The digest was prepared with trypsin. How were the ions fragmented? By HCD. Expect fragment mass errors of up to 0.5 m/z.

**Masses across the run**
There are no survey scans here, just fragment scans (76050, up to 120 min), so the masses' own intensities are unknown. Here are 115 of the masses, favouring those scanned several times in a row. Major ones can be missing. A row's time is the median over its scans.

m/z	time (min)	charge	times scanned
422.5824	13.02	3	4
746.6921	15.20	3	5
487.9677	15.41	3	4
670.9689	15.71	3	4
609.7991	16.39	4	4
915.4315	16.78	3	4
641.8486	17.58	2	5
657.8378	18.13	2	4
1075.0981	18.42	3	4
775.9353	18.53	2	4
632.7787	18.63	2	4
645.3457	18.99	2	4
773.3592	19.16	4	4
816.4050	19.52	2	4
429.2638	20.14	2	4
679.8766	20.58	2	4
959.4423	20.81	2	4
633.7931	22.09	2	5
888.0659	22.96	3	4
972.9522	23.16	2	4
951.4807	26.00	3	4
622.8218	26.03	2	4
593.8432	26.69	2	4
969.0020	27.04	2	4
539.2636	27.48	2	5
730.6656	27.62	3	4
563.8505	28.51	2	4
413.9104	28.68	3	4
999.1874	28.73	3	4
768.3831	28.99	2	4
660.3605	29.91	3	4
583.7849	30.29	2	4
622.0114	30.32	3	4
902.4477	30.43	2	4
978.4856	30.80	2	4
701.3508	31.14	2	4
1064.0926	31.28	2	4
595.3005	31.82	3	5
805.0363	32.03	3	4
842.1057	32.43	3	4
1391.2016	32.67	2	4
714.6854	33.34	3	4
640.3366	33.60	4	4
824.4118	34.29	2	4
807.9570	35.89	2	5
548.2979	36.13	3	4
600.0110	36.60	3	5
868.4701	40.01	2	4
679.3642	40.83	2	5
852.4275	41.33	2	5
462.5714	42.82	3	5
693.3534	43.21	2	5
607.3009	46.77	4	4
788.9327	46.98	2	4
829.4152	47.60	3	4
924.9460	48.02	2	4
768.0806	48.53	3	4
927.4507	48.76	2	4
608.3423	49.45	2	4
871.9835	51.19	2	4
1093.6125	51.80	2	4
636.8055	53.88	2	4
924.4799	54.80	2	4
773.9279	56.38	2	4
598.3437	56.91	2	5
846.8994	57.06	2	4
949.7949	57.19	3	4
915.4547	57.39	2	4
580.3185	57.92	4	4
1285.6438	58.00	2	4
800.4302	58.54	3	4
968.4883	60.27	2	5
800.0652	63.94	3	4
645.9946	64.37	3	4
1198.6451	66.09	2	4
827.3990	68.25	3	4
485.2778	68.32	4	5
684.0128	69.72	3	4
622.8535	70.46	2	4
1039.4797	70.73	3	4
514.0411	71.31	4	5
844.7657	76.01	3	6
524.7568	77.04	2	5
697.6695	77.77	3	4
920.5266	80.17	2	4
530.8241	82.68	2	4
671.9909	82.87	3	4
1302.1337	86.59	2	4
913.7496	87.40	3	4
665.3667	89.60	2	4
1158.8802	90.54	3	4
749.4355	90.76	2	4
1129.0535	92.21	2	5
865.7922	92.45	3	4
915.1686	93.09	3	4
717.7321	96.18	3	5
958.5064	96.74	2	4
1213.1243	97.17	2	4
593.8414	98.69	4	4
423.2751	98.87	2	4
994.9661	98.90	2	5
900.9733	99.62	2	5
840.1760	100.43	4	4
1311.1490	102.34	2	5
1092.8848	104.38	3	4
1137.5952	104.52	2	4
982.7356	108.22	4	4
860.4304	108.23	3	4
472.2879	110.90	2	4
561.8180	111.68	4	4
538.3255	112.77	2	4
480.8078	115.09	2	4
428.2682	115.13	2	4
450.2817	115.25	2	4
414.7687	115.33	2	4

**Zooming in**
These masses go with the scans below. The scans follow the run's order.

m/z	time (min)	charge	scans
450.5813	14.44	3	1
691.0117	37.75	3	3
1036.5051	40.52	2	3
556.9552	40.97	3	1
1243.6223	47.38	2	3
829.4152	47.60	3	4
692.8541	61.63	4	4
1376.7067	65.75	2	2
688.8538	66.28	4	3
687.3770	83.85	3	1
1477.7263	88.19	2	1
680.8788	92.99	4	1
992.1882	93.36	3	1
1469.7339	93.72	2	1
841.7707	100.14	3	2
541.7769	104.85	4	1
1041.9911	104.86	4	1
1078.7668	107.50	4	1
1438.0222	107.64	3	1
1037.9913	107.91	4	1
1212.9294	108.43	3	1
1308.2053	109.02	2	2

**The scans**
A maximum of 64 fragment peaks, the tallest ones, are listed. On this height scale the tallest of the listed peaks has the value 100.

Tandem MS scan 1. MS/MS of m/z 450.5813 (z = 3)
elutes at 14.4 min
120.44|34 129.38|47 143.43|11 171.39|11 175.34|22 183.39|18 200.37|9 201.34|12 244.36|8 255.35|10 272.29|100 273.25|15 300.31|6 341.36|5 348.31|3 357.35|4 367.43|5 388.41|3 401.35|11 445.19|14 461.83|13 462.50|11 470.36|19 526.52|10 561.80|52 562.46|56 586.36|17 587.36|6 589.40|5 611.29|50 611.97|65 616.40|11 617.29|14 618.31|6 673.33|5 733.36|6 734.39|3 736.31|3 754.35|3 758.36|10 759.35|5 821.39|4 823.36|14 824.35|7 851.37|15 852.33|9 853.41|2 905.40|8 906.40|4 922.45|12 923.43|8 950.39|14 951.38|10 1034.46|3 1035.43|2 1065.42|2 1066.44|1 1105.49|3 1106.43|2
Matched peaks: no assignments
Proposed sequence: unidentified

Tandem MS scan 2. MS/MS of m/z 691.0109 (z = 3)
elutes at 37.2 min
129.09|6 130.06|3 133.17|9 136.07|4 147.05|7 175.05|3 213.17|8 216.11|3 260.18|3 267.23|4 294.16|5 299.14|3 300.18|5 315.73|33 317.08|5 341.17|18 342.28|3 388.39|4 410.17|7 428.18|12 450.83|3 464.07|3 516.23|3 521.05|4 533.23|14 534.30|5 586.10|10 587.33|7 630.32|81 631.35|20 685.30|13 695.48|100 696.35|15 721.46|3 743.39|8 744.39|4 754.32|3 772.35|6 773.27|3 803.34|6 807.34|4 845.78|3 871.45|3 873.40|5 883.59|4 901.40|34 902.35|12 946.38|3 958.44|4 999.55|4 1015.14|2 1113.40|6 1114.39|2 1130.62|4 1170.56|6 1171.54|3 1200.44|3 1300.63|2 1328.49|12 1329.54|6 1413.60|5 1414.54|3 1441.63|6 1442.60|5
Matched peaks: 129.09 a1, 267.23 y5²⁺, 315.73 y6²⁺, 516.23 y5-NH3, 533.23 y5, 534.30 y5 M+1, 586.10 b5 or y11²⁺, 630.32 y6, 631.35 y6 M+1, 685.30 b6, 721.46 b13²⁺, 754.32 b7-H2O, 772.35 b7, 773.27 b7 M+1, 871.45 y8, 873.40 a8, 901.40 b8, 902.35 b8 M+1, 958.44 y9, 1113.40 b10, 1114.39 b10 M+1, 1170.56 y11, 1171.54 y11 M+1, 1200.44 b11, 1328.49 b12, 1329.54 b12 M+1, 1441.63 b13, 1442.60 b13 M+1
Proposed sequence: RDVNTVSEPDSQIPPGFRG (confidence 0.99)

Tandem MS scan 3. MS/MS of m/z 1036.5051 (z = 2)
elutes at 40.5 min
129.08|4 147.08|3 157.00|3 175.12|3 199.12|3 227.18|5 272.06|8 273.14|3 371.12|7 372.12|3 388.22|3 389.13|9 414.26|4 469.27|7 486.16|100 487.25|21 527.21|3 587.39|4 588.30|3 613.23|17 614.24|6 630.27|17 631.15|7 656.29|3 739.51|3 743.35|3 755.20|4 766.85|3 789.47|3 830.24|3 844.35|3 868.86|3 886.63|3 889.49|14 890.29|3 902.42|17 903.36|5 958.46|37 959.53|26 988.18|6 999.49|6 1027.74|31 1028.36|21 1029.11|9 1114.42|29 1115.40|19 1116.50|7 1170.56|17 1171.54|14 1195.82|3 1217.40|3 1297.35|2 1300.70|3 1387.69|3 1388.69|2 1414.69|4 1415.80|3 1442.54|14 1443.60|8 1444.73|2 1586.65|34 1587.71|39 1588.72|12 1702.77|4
Relative to scan 2, this peptide measures about 0.98 Da heavier. The peaks in common include that scan's y6, y9 and y11.
Matched peaks: 129.08 a1, 272.06 b2, 371.12 b3, 469.27 b4-NH3, 486.16 b4, 487.25 b4 M+1, 613.23 y6-NH3, 614.24 y6-NH3 M+1, 630.27 y6, 631.15 y6 M+1, 743.35 y7, 755.20 b7-H2O, 902.42 b8, 903.36 b8 M+1, 958.46 y9, 959.53 y9 M+1, 999.49 b9, 1027.74 precursor-H2O²⁺, 1028.36 precursor-NH3²⁺, 1114.42 b10, 1115.40 b10 M+1, 1170.56 y11, 1171.54 y11 M+1, 1414.69 a13, 1442.54 b13, 1443.60 b13 M+1, 1586.65 y15, 1587.71 y15 M+1
Proposed sequence: RDVN(+0.98)TVSEPDSQIPPGFRG (confidence 0.99)

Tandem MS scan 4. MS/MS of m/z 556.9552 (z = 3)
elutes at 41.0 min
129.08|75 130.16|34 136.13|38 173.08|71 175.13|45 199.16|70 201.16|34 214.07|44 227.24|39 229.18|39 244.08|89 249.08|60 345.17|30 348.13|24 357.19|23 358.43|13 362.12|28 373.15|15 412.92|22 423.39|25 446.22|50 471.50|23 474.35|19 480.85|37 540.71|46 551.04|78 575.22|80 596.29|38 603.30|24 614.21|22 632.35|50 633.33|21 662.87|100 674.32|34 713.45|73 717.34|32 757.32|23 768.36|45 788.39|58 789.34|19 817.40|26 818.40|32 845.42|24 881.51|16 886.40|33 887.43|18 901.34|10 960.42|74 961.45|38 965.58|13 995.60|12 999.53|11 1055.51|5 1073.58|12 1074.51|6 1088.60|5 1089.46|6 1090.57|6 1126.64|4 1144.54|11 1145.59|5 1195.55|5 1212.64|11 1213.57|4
Matched peaks: 129.08 y1-H2O, 136.13 Imm-Y, 249.08 b2, 362.12 b3, 412.92 b7²⁺, 423.39 y8²⁺, 474.35 y13³⁺, 480.85 y9²⁺, 551.04 precursor-H2O³⁺, 596.29 b5, 632.35 y5, 633.33 y5 M+1, 788.39 y7, 789.34 y7 M+1, 845.42 y8, 881.51 b8, 960.42 y9, 961.45 y9 M+1, 1055.51 y10-H2O, 1073.58 y10, 1074.51 y10 M+1, 1126.64 y11-H2O, 1144.54 y11, 1145.59 y11 M+1
Proposed sequence: TM(+15.99)LYAIN(+0.98)GGVDEKLK (confidence 0.98)

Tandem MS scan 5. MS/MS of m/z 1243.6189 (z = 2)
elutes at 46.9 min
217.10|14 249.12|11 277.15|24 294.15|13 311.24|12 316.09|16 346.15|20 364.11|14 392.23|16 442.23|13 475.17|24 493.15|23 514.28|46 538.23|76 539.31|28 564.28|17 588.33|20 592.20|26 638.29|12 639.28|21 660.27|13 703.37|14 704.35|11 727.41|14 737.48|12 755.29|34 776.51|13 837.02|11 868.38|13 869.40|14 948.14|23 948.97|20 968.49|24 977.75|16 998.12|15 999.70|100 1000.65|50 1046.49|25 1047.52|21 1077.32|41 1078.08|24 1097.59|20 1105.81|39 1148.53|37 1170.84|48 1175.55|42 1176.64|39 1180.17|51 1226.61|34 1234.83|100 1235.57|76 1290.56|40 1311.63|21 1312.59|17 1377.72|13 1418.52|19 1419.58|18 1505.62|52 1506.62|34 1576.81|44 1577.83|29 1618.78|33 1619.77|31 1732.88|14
Matched peaks: 249.12 a2, 277.15 b2 or y2-NH3, 294.15 y2, 346.15 b3-H2O, 364.11 b3, 475.17 b4-H2O, 493.15 b4, 538.23 y4, 539.31 y4 M+1, 564.28 a5, 588.33 y10²⁺, 592.20 b5, 639.28 y5, 755.29 b6, 776.51 y6, 868.38 b7, 948.14 y16²⁺, 1046.49 y9, 1047.52 y9 M+1, 1105.81 y19²⁺, 1175.55 y10, 1176.64 y10 M+1, 1234.83 precursor-H2O²⁺, 1235.57 precursor-NH3²⁺, 1290.56 y11, 1311.63 b11, 1312.59 b11 M+1, 1418.52 y12, 1419.58 y12 M+1, 1505.62 y13, 1506.62 y13 M+1, 1618.78 y14, 1619.77 y14 M+1
Proposed sequence: FESEVYILSKDEGGRHTPFFK (confidence 0.99)

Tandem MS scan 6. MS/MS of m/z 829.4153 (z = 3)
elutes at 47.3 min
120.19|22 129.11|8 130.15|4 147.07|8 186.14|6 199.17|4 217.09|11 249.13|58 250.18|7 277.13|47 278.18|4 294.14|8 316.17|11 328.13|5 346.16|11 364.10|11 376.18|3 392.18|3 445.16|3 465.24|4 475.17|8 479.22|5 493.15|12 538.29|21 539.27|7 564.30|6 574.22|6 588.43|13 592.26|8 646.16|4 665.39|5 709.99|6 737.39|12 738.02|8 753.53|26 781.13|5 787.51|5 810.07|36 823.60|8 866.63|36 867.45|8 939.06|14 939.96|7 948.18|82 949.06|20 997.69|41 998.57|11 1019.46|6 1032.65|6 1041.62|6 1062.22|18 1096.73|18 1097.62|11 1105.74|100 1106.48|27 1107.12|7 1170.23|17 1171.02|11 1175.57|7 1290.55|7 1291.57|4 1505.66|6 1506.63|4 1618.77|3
The same neutral mass as scan 5, in a different charge state and at about the same time. Recurring here: scan 5's y4, y10, y10²⁺, y11, y13, y14, y16²⁺ and y19²⁺.
Matched peaks: 120.19 Imm-F, 129.11 y1-H2O, 147.07 y1, 249.13 a2, 277.13 b2, 294.14 y2, 346.16 b3-H2O, 364.10 b3, 465.24 a4, 475.17 b4-H2O, 493.15 b4, 538.29 y4, 539.27 y4 M+1, 564.30 a5, 574.22 b5-H2O, 588.43 y10²⁺, 592.26 b5, 646.16 y11²⁺, 665.39 y17³⁺, 709.99 y12²⁺, 737.39 b6-H2O or y19³⁺, 753.53 y13²⁺, 810.07 y14²⁺, 823.60 precursor-H2O³⁺, 866.63 y15²⁺, 939.06 y16-H2O²⁺, 948.18 y16²⁺, 997.69 y17²⁺, 1062.22 y18²⁺, 1096.73 y19-H2O²⁺ or b19²⁺, 1105.74 y19²⁺, 1170.23 y20²⁺, 1175.57 y10, 1290.55 y11, 1291.57 y11 M+1, 1505.66 y13, 1506.63 y13 M+1, 1618.77 y14
Proposed sequence: FESEVYILSKDEGGRHTPFFK (confidence 0.99)

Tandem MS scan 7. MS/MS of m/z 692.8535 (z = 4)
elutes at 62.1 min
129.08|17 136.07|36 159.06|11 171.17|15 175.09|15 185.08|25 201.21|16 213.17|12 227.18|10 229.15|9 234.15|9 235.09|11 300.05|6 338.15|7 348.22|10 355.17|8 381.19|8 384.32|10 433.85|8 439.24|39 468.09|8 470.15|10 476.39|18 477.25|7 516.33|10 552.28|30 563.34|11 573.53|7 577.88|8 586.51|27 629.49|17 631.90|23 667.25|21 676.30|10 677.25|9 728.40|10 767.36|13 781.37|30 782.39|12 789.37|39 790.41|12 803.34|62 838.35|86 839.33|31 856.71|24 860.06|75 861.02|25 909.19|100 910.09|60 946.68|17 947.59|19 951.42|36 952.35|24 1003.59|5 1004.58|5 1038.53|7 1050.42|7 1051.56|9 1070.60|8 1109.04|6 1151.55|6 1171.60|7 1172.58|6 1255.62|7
Matched peaks: 136.07 Imm-Y, 175.09 y1, 235.09 b2, 338.15 y2, 348.22 b3, 439.24 y3, 476.39 y8²⁺ or b4, 552.28 y4, 563.34 b5, 667.25 y5, 781.37 y6, 782.39 y6 M+1, 789.37 b7, 790.41 b7 M+1, 803.34 b14²⁺ or y14²⁺, 838.35 y7, 839.33 y7 M+1, 860.06 b15²⁺, 909.19 y16²⁺, 951.42 y8, 1050.42 y9, 1051.56 b19²⁺, 1109.04 b20²⁺
Proposed sequence: M(+15.99)SLKSPEYPDGRDIIVIGNDITYR (confidence 0.99)

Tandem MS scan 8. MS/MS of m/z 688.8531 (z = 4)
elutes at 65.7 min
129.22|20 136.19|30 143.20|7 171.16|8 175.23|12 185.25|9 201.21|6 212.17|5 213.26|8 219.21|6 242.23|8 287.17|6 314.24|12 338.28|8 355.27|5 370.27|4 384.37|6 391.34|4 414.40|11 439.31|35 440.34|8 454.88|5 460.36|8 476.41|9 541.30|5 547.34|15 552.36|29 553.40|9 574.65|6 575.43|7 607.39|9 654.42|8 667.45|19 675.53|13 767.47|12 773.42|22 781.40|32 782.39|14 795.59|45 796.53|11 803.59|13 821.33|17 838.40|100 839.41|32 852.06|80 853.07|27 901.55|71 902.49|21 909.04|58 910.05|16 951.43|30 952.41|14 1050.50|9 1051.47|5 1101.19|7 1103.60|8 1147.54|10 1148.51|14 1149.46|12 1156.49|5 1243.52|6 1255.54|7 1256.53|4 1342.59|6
Compared with scan 7, the neutral mass is about 16.00 Da lighter. Recurring here: scan 7's y3, y4, y5, y6, y7, y8, y9 and y16²⁺. Shifted by that mass, divided by the ion's charge: that scan's b2 to 219.21, b5 to 547.34, b7 to 773.42, b15²⁺ to 852.06, b20²⁺ to 1101.19.
Matched peaks: 136.19 Imm-Y, 175.23 y1, 201.21 b2-H2O, 219.21 b2, 314.24 b3-H2O, 338.28 y2, 391.34 y6²⁺, 439.31 y3, 440.34 y3 M+1, 460.36 b4, 476.41 y8²⁺, 547.34 b5, 552.36 y4, 553.40 y4 M+1, 667.45 y5, 773.42 b7, 781.40 y6, 782.39 y6 M+1, 795.59 b14²⁺, 821.33 y7-NH3, 838.40 y7, 839.41 y7 M+1, 852.06 b15²⁺, 901.55 b16²⁺, 909.04 y16²⁺, 951.43 y8, 952.41 y8 M+1, 1050.50 y9, 1051.47 y9 M+1, 1101.19 b20²⁺, 1103.60 y19²⁺, 1147.54 y20²⁺, 1148.51 b10, 1149.46 b10 M+1
Proposed sequence: MSLKSPEYPDGRDIIVIGNDITYR (confidence 0.99)

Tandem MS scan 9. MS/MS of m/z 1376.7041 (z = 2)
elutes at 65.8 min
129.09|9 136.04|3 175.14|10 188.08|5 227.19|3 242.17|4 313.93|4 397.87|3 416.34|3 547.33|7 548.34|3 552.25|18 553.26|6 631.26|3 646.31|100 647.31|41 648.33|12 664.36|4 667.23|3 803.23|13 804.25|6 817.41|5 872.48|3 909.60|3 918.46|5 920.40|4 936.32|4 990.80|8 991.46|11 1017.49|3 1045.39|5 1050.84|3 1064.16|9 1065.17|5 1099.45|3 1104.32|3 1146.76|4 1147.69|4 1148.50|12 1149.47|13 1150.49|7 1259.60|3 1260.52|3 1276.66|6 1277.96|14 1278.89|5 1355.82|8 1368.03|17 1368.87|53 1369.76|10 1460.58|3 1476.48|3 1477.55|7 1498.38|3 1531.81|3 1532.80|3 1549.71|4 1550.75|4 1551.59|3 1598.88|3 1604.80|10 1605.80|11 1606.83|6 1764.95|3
The same neutral mass as scan 8, at another charge and at about the same time. The peaks in common include that scan's b5, b10, y1, y4 and y5.
Matched peaks: 136.04 Imm-Y, 175.14 y1, 547.33 b5, 548.34 b5 M+1, 552.25 y4, 553.26 y4 M+1, 667.23 y5, 803.23 y14²⁺, 918.46 b8-H2O, 936.32 b8, 1148.50 b10, 1259.60 y11-NH3, 1276.66 y11, 1604.80 y14, 1605.80 y14 M+1
Proposed sequence: MSLKSPEYPDGRDIIVIGNDITYR (confidence 0.90)

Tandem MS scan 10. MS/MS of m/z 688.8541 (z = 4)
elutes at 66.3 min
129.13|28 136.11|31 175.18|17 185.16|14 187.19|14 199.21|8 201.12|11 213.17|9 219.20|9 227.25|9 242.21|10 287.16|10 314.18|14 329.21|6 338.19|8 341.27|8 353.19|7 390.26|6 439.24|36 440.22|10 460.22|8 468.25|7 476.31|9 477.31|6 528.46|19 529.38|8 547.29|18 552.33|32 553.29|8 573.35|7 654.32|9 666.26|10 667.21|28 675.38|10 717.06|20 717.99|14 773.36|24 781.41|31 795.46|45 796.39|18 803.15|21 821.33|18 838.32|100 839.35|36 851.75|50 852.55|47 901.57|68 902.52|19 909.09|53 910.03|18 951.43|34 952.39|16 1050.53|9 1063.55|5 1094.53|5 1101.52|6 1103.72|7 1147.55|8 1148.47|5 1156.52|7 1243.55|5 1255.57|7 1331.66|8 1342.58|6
Same precursor as scan 8. Shared peaks include scan 8's y6, y7, y8, y8²⁺, y9, y16²⁺, y19²⁺ and y20²⁺.
Matched peaks: 136.11 Imm-Y, 175.18 y1, 201.12 b2-H2O, 219.20 b2, 314.18 b3-H2O, 338.19 y2, 439.24 y3, 440.22 y3 M+1, 460.22 b4, 476.31 y8²⁺, 547.29 b5, 552.33 y4, 553.29 y4 M+1, 667.21 y5, 773.36 b7, 781.41 y6, 795.46 b14²⁺, 803.15 y14²⁺, 821.33 y7-NH3, 838.32 y7, 839.35 y7 M+1, 851.75 b15²⁺, 901.57 b16²⁺, 909.09 y16²⁺, 951.43 y8, 952.39 y8 M+1, 1050.53 y9, 1094.53 y19-H2O²⁺, 1101.52 b20²⁺, 1103.72 y19²⁺, 1147.55 y20²⁺
Proposed sequence: MSLKSPEYPDGRDIIVIGNDITYR (confidence 0.99)

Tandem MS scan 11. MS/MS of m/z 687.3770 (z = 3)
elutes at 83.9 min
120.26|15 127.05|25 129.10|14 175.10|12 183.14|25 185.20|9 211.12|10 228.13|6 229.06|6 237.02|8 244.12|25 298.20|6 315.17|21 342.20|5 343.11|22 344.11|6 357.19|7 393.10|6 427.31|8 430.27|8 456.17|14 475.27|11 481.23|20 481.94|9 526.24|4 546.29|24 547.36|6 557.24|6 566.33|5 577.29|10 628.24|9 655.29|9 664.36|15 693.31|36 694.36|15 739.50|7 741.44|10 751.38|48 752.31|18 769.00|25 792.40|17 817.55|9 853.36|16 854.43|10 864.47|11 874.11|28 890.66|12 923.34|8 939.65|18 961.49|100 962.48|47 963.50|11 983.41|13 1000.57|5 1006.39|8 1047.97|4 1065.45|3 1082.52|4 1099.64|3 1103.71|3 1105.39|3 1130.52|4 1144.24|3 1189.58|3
Matched peaks: 129.10 b2, 175.10 y1, 244.12 b3, 315.17 a4, 342.20 y3-NH3, 343.11 b4, 430.27 y4, 456.17 b5, 481.23 y9²⁺, 557.24 b6, 577.29 y5, 655.29 b13²⁺, 664.36 y6, 739.50 b8-H2O, 751.38 y7, 853.36 b9-H2O, 864.47 y8, 961.49 y9, 962.48 y9 M+1, 1082.52 b11-NH3, 1099.64 b11, 1189.58 y11
Proposed sequence: AGDVITSLNGK(+43.01)PISSFAALR (confidence 0.90)

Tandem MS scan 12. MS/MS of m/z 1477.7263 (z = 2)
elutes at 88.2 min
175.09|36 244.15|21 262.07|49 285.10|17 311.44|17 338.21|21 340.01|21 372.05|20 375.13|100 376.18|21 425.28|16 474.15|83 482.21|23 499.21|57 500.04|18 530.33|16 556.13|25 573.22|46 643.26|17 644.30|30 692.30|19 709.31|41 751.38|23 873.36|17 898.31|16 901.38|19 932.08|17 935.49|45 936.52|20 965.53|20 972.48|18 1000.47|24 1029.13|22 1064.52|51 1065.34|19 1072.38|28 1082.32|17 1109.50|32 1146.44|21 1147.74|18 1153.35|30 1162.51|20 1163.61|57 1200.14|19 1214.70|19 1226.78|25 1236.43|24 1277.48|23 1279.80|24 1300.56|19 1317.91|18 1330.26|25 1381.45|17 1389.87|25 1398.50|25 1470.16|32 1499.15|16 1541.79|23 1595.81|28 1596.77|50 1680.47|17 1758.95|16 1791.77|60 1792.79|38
Matched peaks: 175.09 y1, 244.15 b2-H2O, 262.07 b2, 375.13 b3, 376.18 b3 M+1, 474.15 b4, 482.21 y4-NH3, 499.21 y4, 500.04 y4 M+1, 556.13 b5-NH3, 573.22 b5, 644.30 b6, 692.30 y6-NH3, 709.31 y6, 935.49 y8, 936.52 y8 M+1, 972.48 a9, 1000.47 b9, 1064.52 y9, 1065.34 y9 M+1, 1146.44 b10-NH3, 1162.51 y10-NH3, 1163.61 b10, 1791.77 y16, 1792.79 y16 M+1
Proposed sequence: M(+15.99)NIVVAQDLYPESLEGDEPEPLPQVR (confidence 0.99)

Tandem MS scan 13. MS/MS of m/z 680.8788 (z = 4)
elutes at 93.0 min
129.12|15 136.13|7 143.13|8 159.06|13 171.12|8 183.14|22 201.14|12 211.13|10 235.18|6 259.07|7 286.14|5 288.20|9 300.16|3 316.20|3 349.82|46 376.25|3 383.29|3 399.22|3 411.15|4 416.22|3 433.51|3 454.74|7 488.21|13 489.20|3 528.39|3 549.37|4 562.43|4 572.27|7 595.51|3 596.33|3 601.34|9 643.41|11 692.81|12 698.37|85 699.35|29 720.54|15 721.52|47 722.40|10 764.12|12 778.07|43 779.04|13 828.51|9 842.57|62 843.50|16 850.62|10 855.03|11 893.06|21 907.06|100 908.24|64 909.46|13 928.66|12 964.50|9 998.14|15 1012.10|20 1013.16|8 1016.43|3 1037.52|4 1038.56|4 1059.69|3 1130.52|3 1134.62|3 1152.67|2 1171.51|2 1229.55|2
Matched peaks: 136.13 b2²⁺, 159.06 Imm-W, 288.20 y2, 349.82 y6²⁺, 399.22 y3-H2O, 454.74 y8²⁺, 488.21 y4, 489.20 y4 M+1, 572.27 b4, 601.34 y5, 643.41 b10²⁺, 692.81 b11²⁺, 698.37 y6, 699.35 y6 M+1, 721.52 b12²⁺, 778.07 b13²⁺, 842.57 b14²⁺, 907.06 b15²⁺, 1012.10 b17²⁺, 1037.52 y9
Proposed sequence: NRWDRPLFTVVGLEEPLPLAEIR (confidence 0.99)

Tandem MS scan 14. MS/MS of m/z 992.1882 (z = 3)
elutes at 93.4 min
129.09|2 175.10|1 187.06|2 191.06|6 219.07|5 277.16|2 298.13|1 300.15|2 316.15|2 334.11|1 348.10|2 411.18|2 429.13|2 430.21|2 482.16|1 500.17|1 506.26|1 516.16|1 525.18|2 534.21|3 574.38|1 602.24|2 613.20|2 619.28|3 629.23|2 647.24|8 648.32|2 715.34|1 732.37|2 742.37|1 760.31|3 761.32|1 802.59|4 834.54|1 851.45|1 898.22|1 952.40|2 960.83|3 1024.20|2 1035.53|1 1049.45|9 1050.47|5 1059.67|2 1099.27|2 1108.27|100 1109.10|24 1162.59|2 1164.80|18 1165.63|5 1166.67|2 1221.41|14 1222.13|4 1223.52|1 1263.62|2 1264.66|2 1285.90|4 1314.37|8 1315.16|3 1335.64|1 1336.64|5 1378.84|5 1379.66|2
Matched peaks: 191.06 a2, 219.07 b2, 429.13 b8²⁺, 534.21 b5, 619.28 a6, 629.23 b6-H2O, 647.24 b6, 648.32 b6 M+1, 760.31 b7, 761.32 b7 M+1, 802.59 y14²⁺, 952.40 y8, 1049.45 y9, 1108.27 y20²⁺, 1164.80 y21²⁺, 1221.41 y22²⁺, 1285.90 y23²⁺, 1314.37 y24²⁺, 1378.84 y25²⁺
Proposed sequence: AFEGELIPASQIDRLATLPTYEEAIAR (confidence 0.99)

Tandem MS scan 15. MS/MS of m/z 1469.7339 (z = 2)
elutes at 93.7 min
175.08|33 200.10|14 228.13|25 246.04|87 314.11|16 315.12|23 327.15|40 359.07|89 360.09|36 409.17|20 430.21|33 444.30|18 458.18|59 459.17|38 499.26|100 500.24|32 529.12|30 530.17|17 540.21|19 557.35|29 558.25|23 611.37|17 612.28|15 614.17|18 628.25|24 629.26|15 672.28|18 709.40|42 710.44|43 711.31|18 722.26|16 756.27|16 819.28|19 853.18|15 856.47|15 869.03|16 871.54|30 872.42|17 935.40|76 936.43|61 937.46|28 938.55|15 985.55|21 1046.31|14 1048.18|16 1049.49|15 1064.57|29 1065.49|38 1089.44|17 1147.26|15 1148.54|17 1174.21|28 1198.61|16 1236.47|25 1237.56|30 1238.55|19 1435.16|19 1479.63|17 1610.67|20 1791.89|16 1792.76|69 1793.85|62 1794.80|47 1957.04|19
Relative to scan 12, this peptide measures about 15.98 Da lighter. Shared peaks include scan 12's y1, y4, y6, y8, y9 and y16. Moved by the same mass: that scan's b2 to 246.04, b3 to 359.07, b4 to 458.18, b5 to 557.35, b6 to 628.25.
Matched peaks: 175.08 y1, 228.13 b2-H2O, 246.04 b2, 359.07 b3, 430.21 a4, 458.18 b4, 499.26 y4, 500.24 y4 M+1, 540.21 b5-NH3, 557.35 b5, 611.37 b6-NH3, 628.25 b6, 709.40 y6, 756.27 b7, 871.54 b8, 872.42 b8 M+1, 935.40 y8, 1064.57 y9, 1147.26 y20-H2O²⁺, 1236.47 y11, 1791.89 y16
Proposed sequence: MNIVVAQDLYPESLEGDEPEPLPQVR (confidence 0.99)

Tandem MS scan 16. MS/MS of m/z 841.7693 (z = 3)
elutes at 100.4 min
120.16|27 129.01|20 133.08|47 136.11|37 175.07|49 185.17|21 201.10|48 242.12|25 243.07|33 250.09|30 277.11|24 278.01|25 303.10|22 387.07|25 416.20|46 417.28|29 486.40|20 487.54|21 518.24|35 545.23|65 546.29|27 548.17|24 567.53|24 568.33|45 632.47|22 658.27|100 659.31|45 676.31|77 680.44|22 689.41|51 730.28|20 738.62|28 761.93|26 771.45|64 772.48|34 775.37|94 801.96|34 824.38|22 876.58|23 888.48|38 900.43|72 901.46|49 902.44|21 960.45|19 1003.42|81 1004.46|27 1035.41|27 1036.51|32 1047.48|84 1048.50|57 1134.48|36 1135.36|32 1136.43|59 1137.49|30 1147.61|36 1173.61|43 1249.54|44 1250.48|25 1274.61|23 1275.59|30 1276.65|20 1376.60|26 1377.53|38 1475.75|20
Matched peaks: 120.16 Imm-F, 136.11 Imm-Y, 175.07 y1, 250.09 a2, 278.01 b2, 303.10 y2, 416.20 y3, 518.24 b9²⁺, 545.23 y4, 546.29 y4 M+1, 567.53 b10²⁺, 658.27 y5, 659.31 y5 M+1, 738.62 b13²⁺, 771.45 y6, 772.48 y6 M+1, 801.96 y13²⁺, 876.58 b15²⁺, 900.43 y7, 901.46 y7 M+1, 1035.41 b9, 1047.48 y8, 1048.50 y8 M+1, 1134.48 b10, 1135.36 b10 M+1, 1275.59 y10, 1276.65 y10 M+1, 1376.60 b12, 1475.75 b13
Proposed sequence: NYNDVRTGDVIEVFEIIEIQR at M+1 (confidence 0.99)

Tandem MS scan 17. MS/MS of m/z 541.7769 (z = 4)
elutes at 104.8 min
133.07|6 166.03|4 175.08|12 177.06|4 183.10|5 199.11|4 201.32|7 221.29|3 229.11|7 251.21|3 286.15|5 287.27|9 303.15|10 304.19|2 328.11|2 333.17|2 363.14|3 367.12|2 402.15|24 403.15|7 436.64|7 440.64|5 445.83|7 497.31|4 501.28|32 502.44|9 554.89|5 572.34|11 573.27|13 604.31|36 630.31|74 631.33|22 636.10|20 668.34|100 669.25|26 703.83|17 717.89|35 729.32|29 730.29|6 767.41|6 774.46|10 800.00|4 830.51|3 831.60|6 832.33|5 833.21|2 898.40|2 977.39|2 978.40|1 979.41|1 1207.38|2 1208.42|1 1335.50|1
Matched peaks: 175.08 y1, 287.27 b3, 572.34 y10²⁺, 604.31 b11²⁺, 636.10 y11²⁺, 717.89 b13²⁺, 729.32 y6, 730.29 y6 M+1
Proposed sequence: KTGSQYDIQDAIDK(+42.01)GLVDR (confidence 0.75) or SLADDNNLNFLFAPLSKER (confidence 0.05) or none of these (confidence 0.20)

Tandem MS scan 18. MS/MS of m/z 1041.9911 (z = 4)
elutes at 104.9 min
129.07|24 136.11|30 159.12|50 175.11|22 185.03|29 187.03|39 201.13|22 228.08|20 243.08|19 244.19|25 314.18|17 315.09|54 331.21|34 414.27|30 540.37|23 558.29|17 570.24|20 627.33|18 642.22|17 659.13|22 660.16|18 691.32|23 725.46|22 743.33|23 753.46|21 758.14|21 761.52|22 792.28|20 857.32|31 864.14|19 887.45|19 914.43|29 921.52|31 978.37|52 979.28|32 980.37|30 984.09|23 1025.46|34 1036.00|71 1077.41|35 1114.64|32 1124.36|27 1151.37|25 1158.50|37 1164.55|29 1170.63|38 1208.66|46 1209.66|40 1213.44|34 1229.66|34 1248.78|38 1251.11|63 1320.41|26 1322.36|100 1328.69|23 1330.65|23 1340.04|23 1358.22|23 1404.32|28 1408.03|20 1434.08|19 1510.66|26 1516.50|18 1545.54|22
Matched peaks: 129.07 y1-H2O, 136.11 Imm-Y, 159.12 a2, 187.03 b2, 244.19 y2, 314.18 y3-NH3, 315.09 b3, 331.21 y3, 414.27 b4, 642.22 b6, 691.32 y7, 743.33 a7, 761.52 y15²⁺, 792.28 y8, 914.43 b23³⁺, 921.52 y9, 978.37 y10, 979.28 y10 M+1, 1077.41 y11, 1158.50 b30³⁺, 1164.55 y12, 1213.44 y32³⁺, 1248.78 b21²⁺, 1251.11 y33³⁺, 1322.36 b22²⁺, 1340.04 b36³⁺, 1404.32 y25²⁺
Proposed sequence: DAQVLDELMGERTDTFLFHYNFPPYSVGETGM(+15.99)VGSPK at M+1 (confidence 0.95)

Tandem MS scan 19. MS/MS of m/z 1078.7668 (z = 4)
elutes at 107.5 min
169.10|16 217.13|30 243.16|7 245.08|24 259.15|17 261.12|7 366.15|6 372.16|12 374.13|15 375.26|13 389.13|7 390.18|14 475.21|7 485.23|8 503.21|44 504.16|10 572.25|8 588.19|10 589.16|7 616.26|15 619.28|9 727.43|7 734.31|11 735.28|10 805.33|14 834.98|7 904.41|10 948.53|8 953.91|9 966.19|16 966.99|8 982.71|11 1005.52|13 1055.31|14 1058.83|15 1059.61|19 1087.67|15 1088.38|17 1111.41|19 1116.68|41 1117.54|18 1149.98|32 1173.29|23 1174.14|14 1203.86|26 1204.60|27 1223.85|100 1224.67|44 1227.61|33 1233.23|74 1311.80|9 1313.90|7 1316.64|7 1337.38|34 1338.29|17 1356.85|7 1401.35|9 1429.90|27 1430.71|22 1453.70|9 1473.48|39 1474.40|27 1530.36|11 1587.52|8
Matched peaks: 217.13 a2, 245.08 b2, 374.13 b3, 475.21 a4, 485.23 b4-H2O, 503.21 b4, 504.16 b4 M+1, 588.19 a5, 616.26 b5, 619.28 y5, 727.43 y13²⁺, 734.31 y6, 805.33 y7, 834.98 y15²⁺, 904.41 y8, 966.19 y17²⁺, 982.71 y27³⁺, 1058.83 y29³⁺ or y19²⁺, 1087.67 y30³⁺, 1088.38 y10, 1111.41 y31³⁺ or a10, 1116.68 y20²⁺, 1149.98 y32³⁺, 1173.29 y21²⁺, 1203.86 y33³⁺ or y11, 1223.85 y22²⁺, 1233.23 y34³⁺, 1316.64 y12, 1337.38 y24²⁺, 1401.35 y25²⁺, 1429.90 y26²⁺, 1453.70 y13, 1473.48 y27²⁺, 1587.52 y29²⁺
Proposed sequence: LMEEISYDASDLSGQNITIDADYVSKHLDALVADEDLSR (confidence 0.99)

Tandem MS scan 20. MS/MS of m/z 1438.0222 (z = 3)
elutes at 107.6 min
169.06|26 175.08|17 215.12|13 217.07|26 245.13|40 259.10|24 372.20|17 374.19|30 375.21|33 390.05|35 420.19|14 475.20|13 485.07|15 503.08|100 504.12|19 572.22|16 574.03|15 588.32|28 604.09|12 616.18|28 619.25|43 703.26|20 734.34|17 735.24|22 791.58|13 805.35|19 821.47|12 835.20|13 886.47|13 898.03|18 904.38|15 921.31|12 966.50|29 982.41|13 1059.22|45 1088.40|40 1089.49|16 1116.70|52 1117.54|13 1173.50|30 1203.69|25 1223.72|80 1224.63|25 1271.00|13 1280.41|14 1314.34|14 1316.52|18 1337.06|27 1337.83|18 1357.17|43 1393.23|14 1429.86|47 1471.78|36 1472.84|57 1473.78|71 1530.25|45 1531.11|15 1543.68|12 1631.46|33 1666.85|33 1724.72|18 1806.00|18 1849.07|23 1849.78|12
The same neutral mass as scan 19, in a different charge state and at about the same time. The peaks in common include scan 19's y10, y12, y15²⁺, y20²⁺, y21²⁺, y22²⁺, y24²⁺ and y26²⁺.
Matched peaks: 175.08 y1, 217.07 a2, 245.13 b2, 374.19 b3, 375.21 y3, 475.20 a4, 485.07 b4-H2O, 503.08 b4, 504.12 b4 M+1, 588.32 a5, 616.18 b5, 619.25 y5, 703.26 b6, 734.34 y6, 791.58 y14²⁺, 805.35 y7, 835.20 y15²⁺, 886.47 y8-H2O, 904.38 y8, 1059.22 y19²⁺, 1088.40 y10, 1089.49 y10 M+1, 1116.70 y20²⁺, 1173.50 y21²⁺, 1203.69 y11, 1223.72 y22²⁺, 1271.00 y35³⁺ or y23-H2O²⁺, 1280.41 y23²⁺, 1316.52 y12, 1337.06 y24²⁺, 1429.86 y26²⁺, 1472.84 y27²⁺, 1530.25 y28²⁺, 1849.07 y34²⁺, 1849.78 b17-NH3
Proposed sequence: LMEEISYDASDLSGQNITIDADYVSKHLDALVADEDLSR (confidence 0.99)

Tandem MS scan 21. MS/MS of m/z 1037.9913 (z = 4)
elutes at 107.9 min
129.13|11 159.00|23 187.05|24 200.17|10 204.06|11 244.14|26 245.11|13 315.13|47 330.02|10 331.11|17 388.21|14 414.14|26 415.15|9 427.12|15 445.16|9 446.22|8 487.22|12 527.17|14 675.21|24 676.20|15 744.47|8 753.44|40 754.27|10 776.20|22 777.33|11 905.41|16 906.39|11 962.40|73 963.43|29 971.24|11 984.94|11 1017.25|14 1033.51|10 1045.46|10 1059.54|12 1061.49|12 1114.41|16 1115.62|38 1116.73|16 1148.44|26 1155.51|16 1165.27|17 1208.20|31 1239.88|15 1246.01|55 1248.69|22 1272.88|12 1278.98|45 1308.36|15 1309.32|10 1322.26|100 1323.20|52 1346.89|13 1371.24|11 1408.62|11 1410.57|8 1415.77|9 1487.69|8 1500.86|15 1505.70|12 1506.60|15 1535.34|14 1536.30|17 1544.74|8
Matched peaks: 129.13 y1-H2O, 159.00 a2, 187.05 b2, 244.14 y2, 315.13 b3, 331.11 y3, 388.21 y4, 414.14 b4, 415.15 b4 M+1, 487.22 y5, 527.17 b5, 675.21 y7, 744.47 y15-H2O²⁺, 753.44 y15²⁺, 776.20 y8, 777.33 y8 M+1, 905.41 y9, 906.39 y9 M+1, 962.40 y10, 963.43 y10 M+1, 1061.49 y11, 1148.44 y12, 1208.20 y32³⁺, 1246.01 y33³⁺, 1248.69 b21²⁺, 1278.98 y34³⁺ or y23-H2O²⁺, 1322.26 b22²⁺, 1408.62 y14, 1410.57 b24-NH3²⁺ or b24-H2O²⁺, 1487.69 y15-H2O, 1500.86 b25²⁺, 1505.70 y15, 1535.34 b26-H2O²⁺
Proposed sequence: DAQVLDELMGERTDTFLFHYNFPPYSVGETGMVGSPK at M+1 (confidence 0.85) or none of these (confidence 0.15)

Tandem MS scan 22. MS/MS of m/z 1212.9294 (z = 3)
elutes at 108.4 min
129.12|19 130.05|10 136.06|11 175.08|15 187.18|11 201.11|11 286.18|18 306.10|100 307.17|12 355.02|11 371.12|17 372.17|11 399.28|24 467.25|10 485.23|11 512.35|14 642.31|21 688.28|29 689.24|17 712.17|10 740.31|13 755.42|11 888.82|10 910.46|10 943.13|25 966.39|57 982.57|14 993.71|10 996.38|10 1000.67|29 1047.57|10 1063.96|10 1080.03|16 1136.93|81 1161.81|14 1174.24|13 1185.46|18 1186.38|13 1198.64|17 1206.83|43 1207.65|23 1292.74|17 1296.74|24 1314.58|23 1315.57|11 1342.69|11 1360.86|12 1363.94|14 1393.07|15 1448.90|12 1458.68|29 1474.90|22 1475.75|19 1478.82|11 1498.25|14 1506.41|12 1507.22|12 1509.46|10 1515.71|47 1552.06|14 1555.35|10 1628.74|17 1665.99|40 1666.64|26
Matched peaks: 175.08 y1, 201.11 a2, 286.18 b3, 306.10 y2, 399.28 b4, 512.35 b5, 688.28 y6, 740.31 b7, 910.46 b9, 943.13 y16²⁺, 966.39 y26³⁺, 1000.67 y17²⁺, 1136.93 y31³⁺, 1206.83 precursor-H2O³⁺, 1314.58 y23²⁺, 1363.94 y24²⁺, 1393.07 y25²⁺, 1552.06 b29²⁺, 1665.99 b31²⁺
Proposed sequence: IDGILLDLGVSSPQ(+0.98)LDDAERGFSFMRDGPLDMR (confidence 0.20) or IDGILLDLGVSSPQLDDAERGFSFMRDGPLDMR at M+1 (confidence 0.10) or none of these (confidence 0.70)

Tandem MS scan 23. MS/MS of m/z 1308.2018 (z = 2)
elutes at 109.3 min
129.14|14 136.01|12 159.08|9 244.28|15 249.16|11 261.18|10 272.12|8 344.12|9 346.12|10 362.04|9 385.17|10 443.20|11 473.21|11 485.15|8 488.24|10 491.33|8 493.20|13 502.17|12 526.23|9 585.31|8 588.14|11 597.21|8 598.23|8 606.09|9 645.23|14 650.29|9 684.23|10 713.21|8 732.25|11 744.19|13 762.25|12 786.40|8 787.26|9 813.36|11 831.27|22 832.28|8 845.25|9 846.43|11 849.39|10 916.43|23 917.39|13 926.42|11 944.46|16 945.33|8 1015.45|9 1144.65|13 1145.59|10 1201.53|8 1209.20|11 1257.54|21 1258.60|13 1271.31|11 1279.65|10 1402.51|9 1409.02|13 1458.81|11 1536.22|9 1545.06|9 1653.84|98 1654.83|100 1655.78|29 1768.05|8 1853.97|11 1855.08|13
Matched peaks: 261.18 b2, 344.12 b3-H2O, 362.04 b3, 473.21 b4-H2O, 491.33 b4, 585.31 y5-NH3, 588.14 b5-H2O, 606.09 b5, 645.23 b6-H2O, 762.25 b7, 787.26 y7, 831.27 b8-H2O, 832.28 b8-H2O M+1, 849.39 b8, 916.43 y8, 917.39 y8 M+1, 944.46 b9-H2O, 945.33 b9-H2O M+1, 1015.45 y9, 1144.65 y10, 1145.59 y10 M+1, 1257.54 y11, 1258.60 y11 M+1, 1653.84 y15, 1654.83 y15 M+1, 1853.97 y17, 1855.08 y17 M+1
Proposed sequence: IFTEDGVSIPVTVIEVEANRVTQV (confidence 0.99)

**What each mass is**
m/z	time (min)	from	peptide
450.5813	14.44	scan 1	unknown
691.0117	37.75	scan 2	RDVNTVSEPDSQIPPGFRG
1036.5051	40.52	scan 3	RDVN(+0.98)TVSEPDSQIPPGFRG
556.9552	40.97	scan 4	TM(+15.99)LYAIN(+0.98)GGVDEKLK
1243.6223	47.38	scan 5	FESEVYILSKDEGGRHTPFFK
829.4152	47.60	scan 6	FESEVYILSKDEGGRHTPFFK
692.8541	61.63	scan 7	M(+15.99)SLKSPEYPDGRDIIVIGNDITYR
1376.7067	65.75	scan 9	MSLKSPEYPDGRDIIVIGNDITYR
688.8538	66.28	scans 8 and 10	MSLKSPEYPDGRDIIVIGNDITYR
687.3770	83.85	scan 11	AGDVITSLNGK(+43.01)PISSFAALR
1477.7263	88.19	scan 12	M(+15.99)NIVVAQDLYPESLEGDEPEPLPQVR
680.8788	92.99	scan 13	NRWDRPLFTVVGLEEPLPLAEIR
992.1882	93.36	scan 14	AFEGELIPASQIDRLATLPTYEEAIAR
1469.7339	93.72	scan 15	MNIVVAQDLYPESLEGDEPEPLPQVR
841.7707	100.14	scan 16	NYNDVRTGDVIEVFEIIEIQR at M+1
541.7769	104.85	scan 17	KTGSQYDIQDAIDK(+42.01)GLVDR (uncertain)
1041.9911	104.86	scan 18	DAQVLDELMGERTDTFLFHYNFPPYSVGETGM(+15.99)VGSPK at M+1
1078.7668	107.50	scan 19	LMEEISYDASDLSGQNITIDADYVSKHLDALVADEDLSR
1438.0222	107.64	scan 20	LMEEISYDASDLSGQNITIDADYVSKHLDALVADEDLSR
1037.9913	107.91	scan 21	DAQVLDELMGERTDTFLFHYNFPPYSVGETGMVGSPK at M+1
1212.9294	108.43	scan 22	IDGILLDLGVSSPQ(+0.98)LDDAERGFSFMRDGPLDMR (only a guess)
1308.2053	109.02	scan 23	IFTEDGVSIPVTVIEVEANRVTQV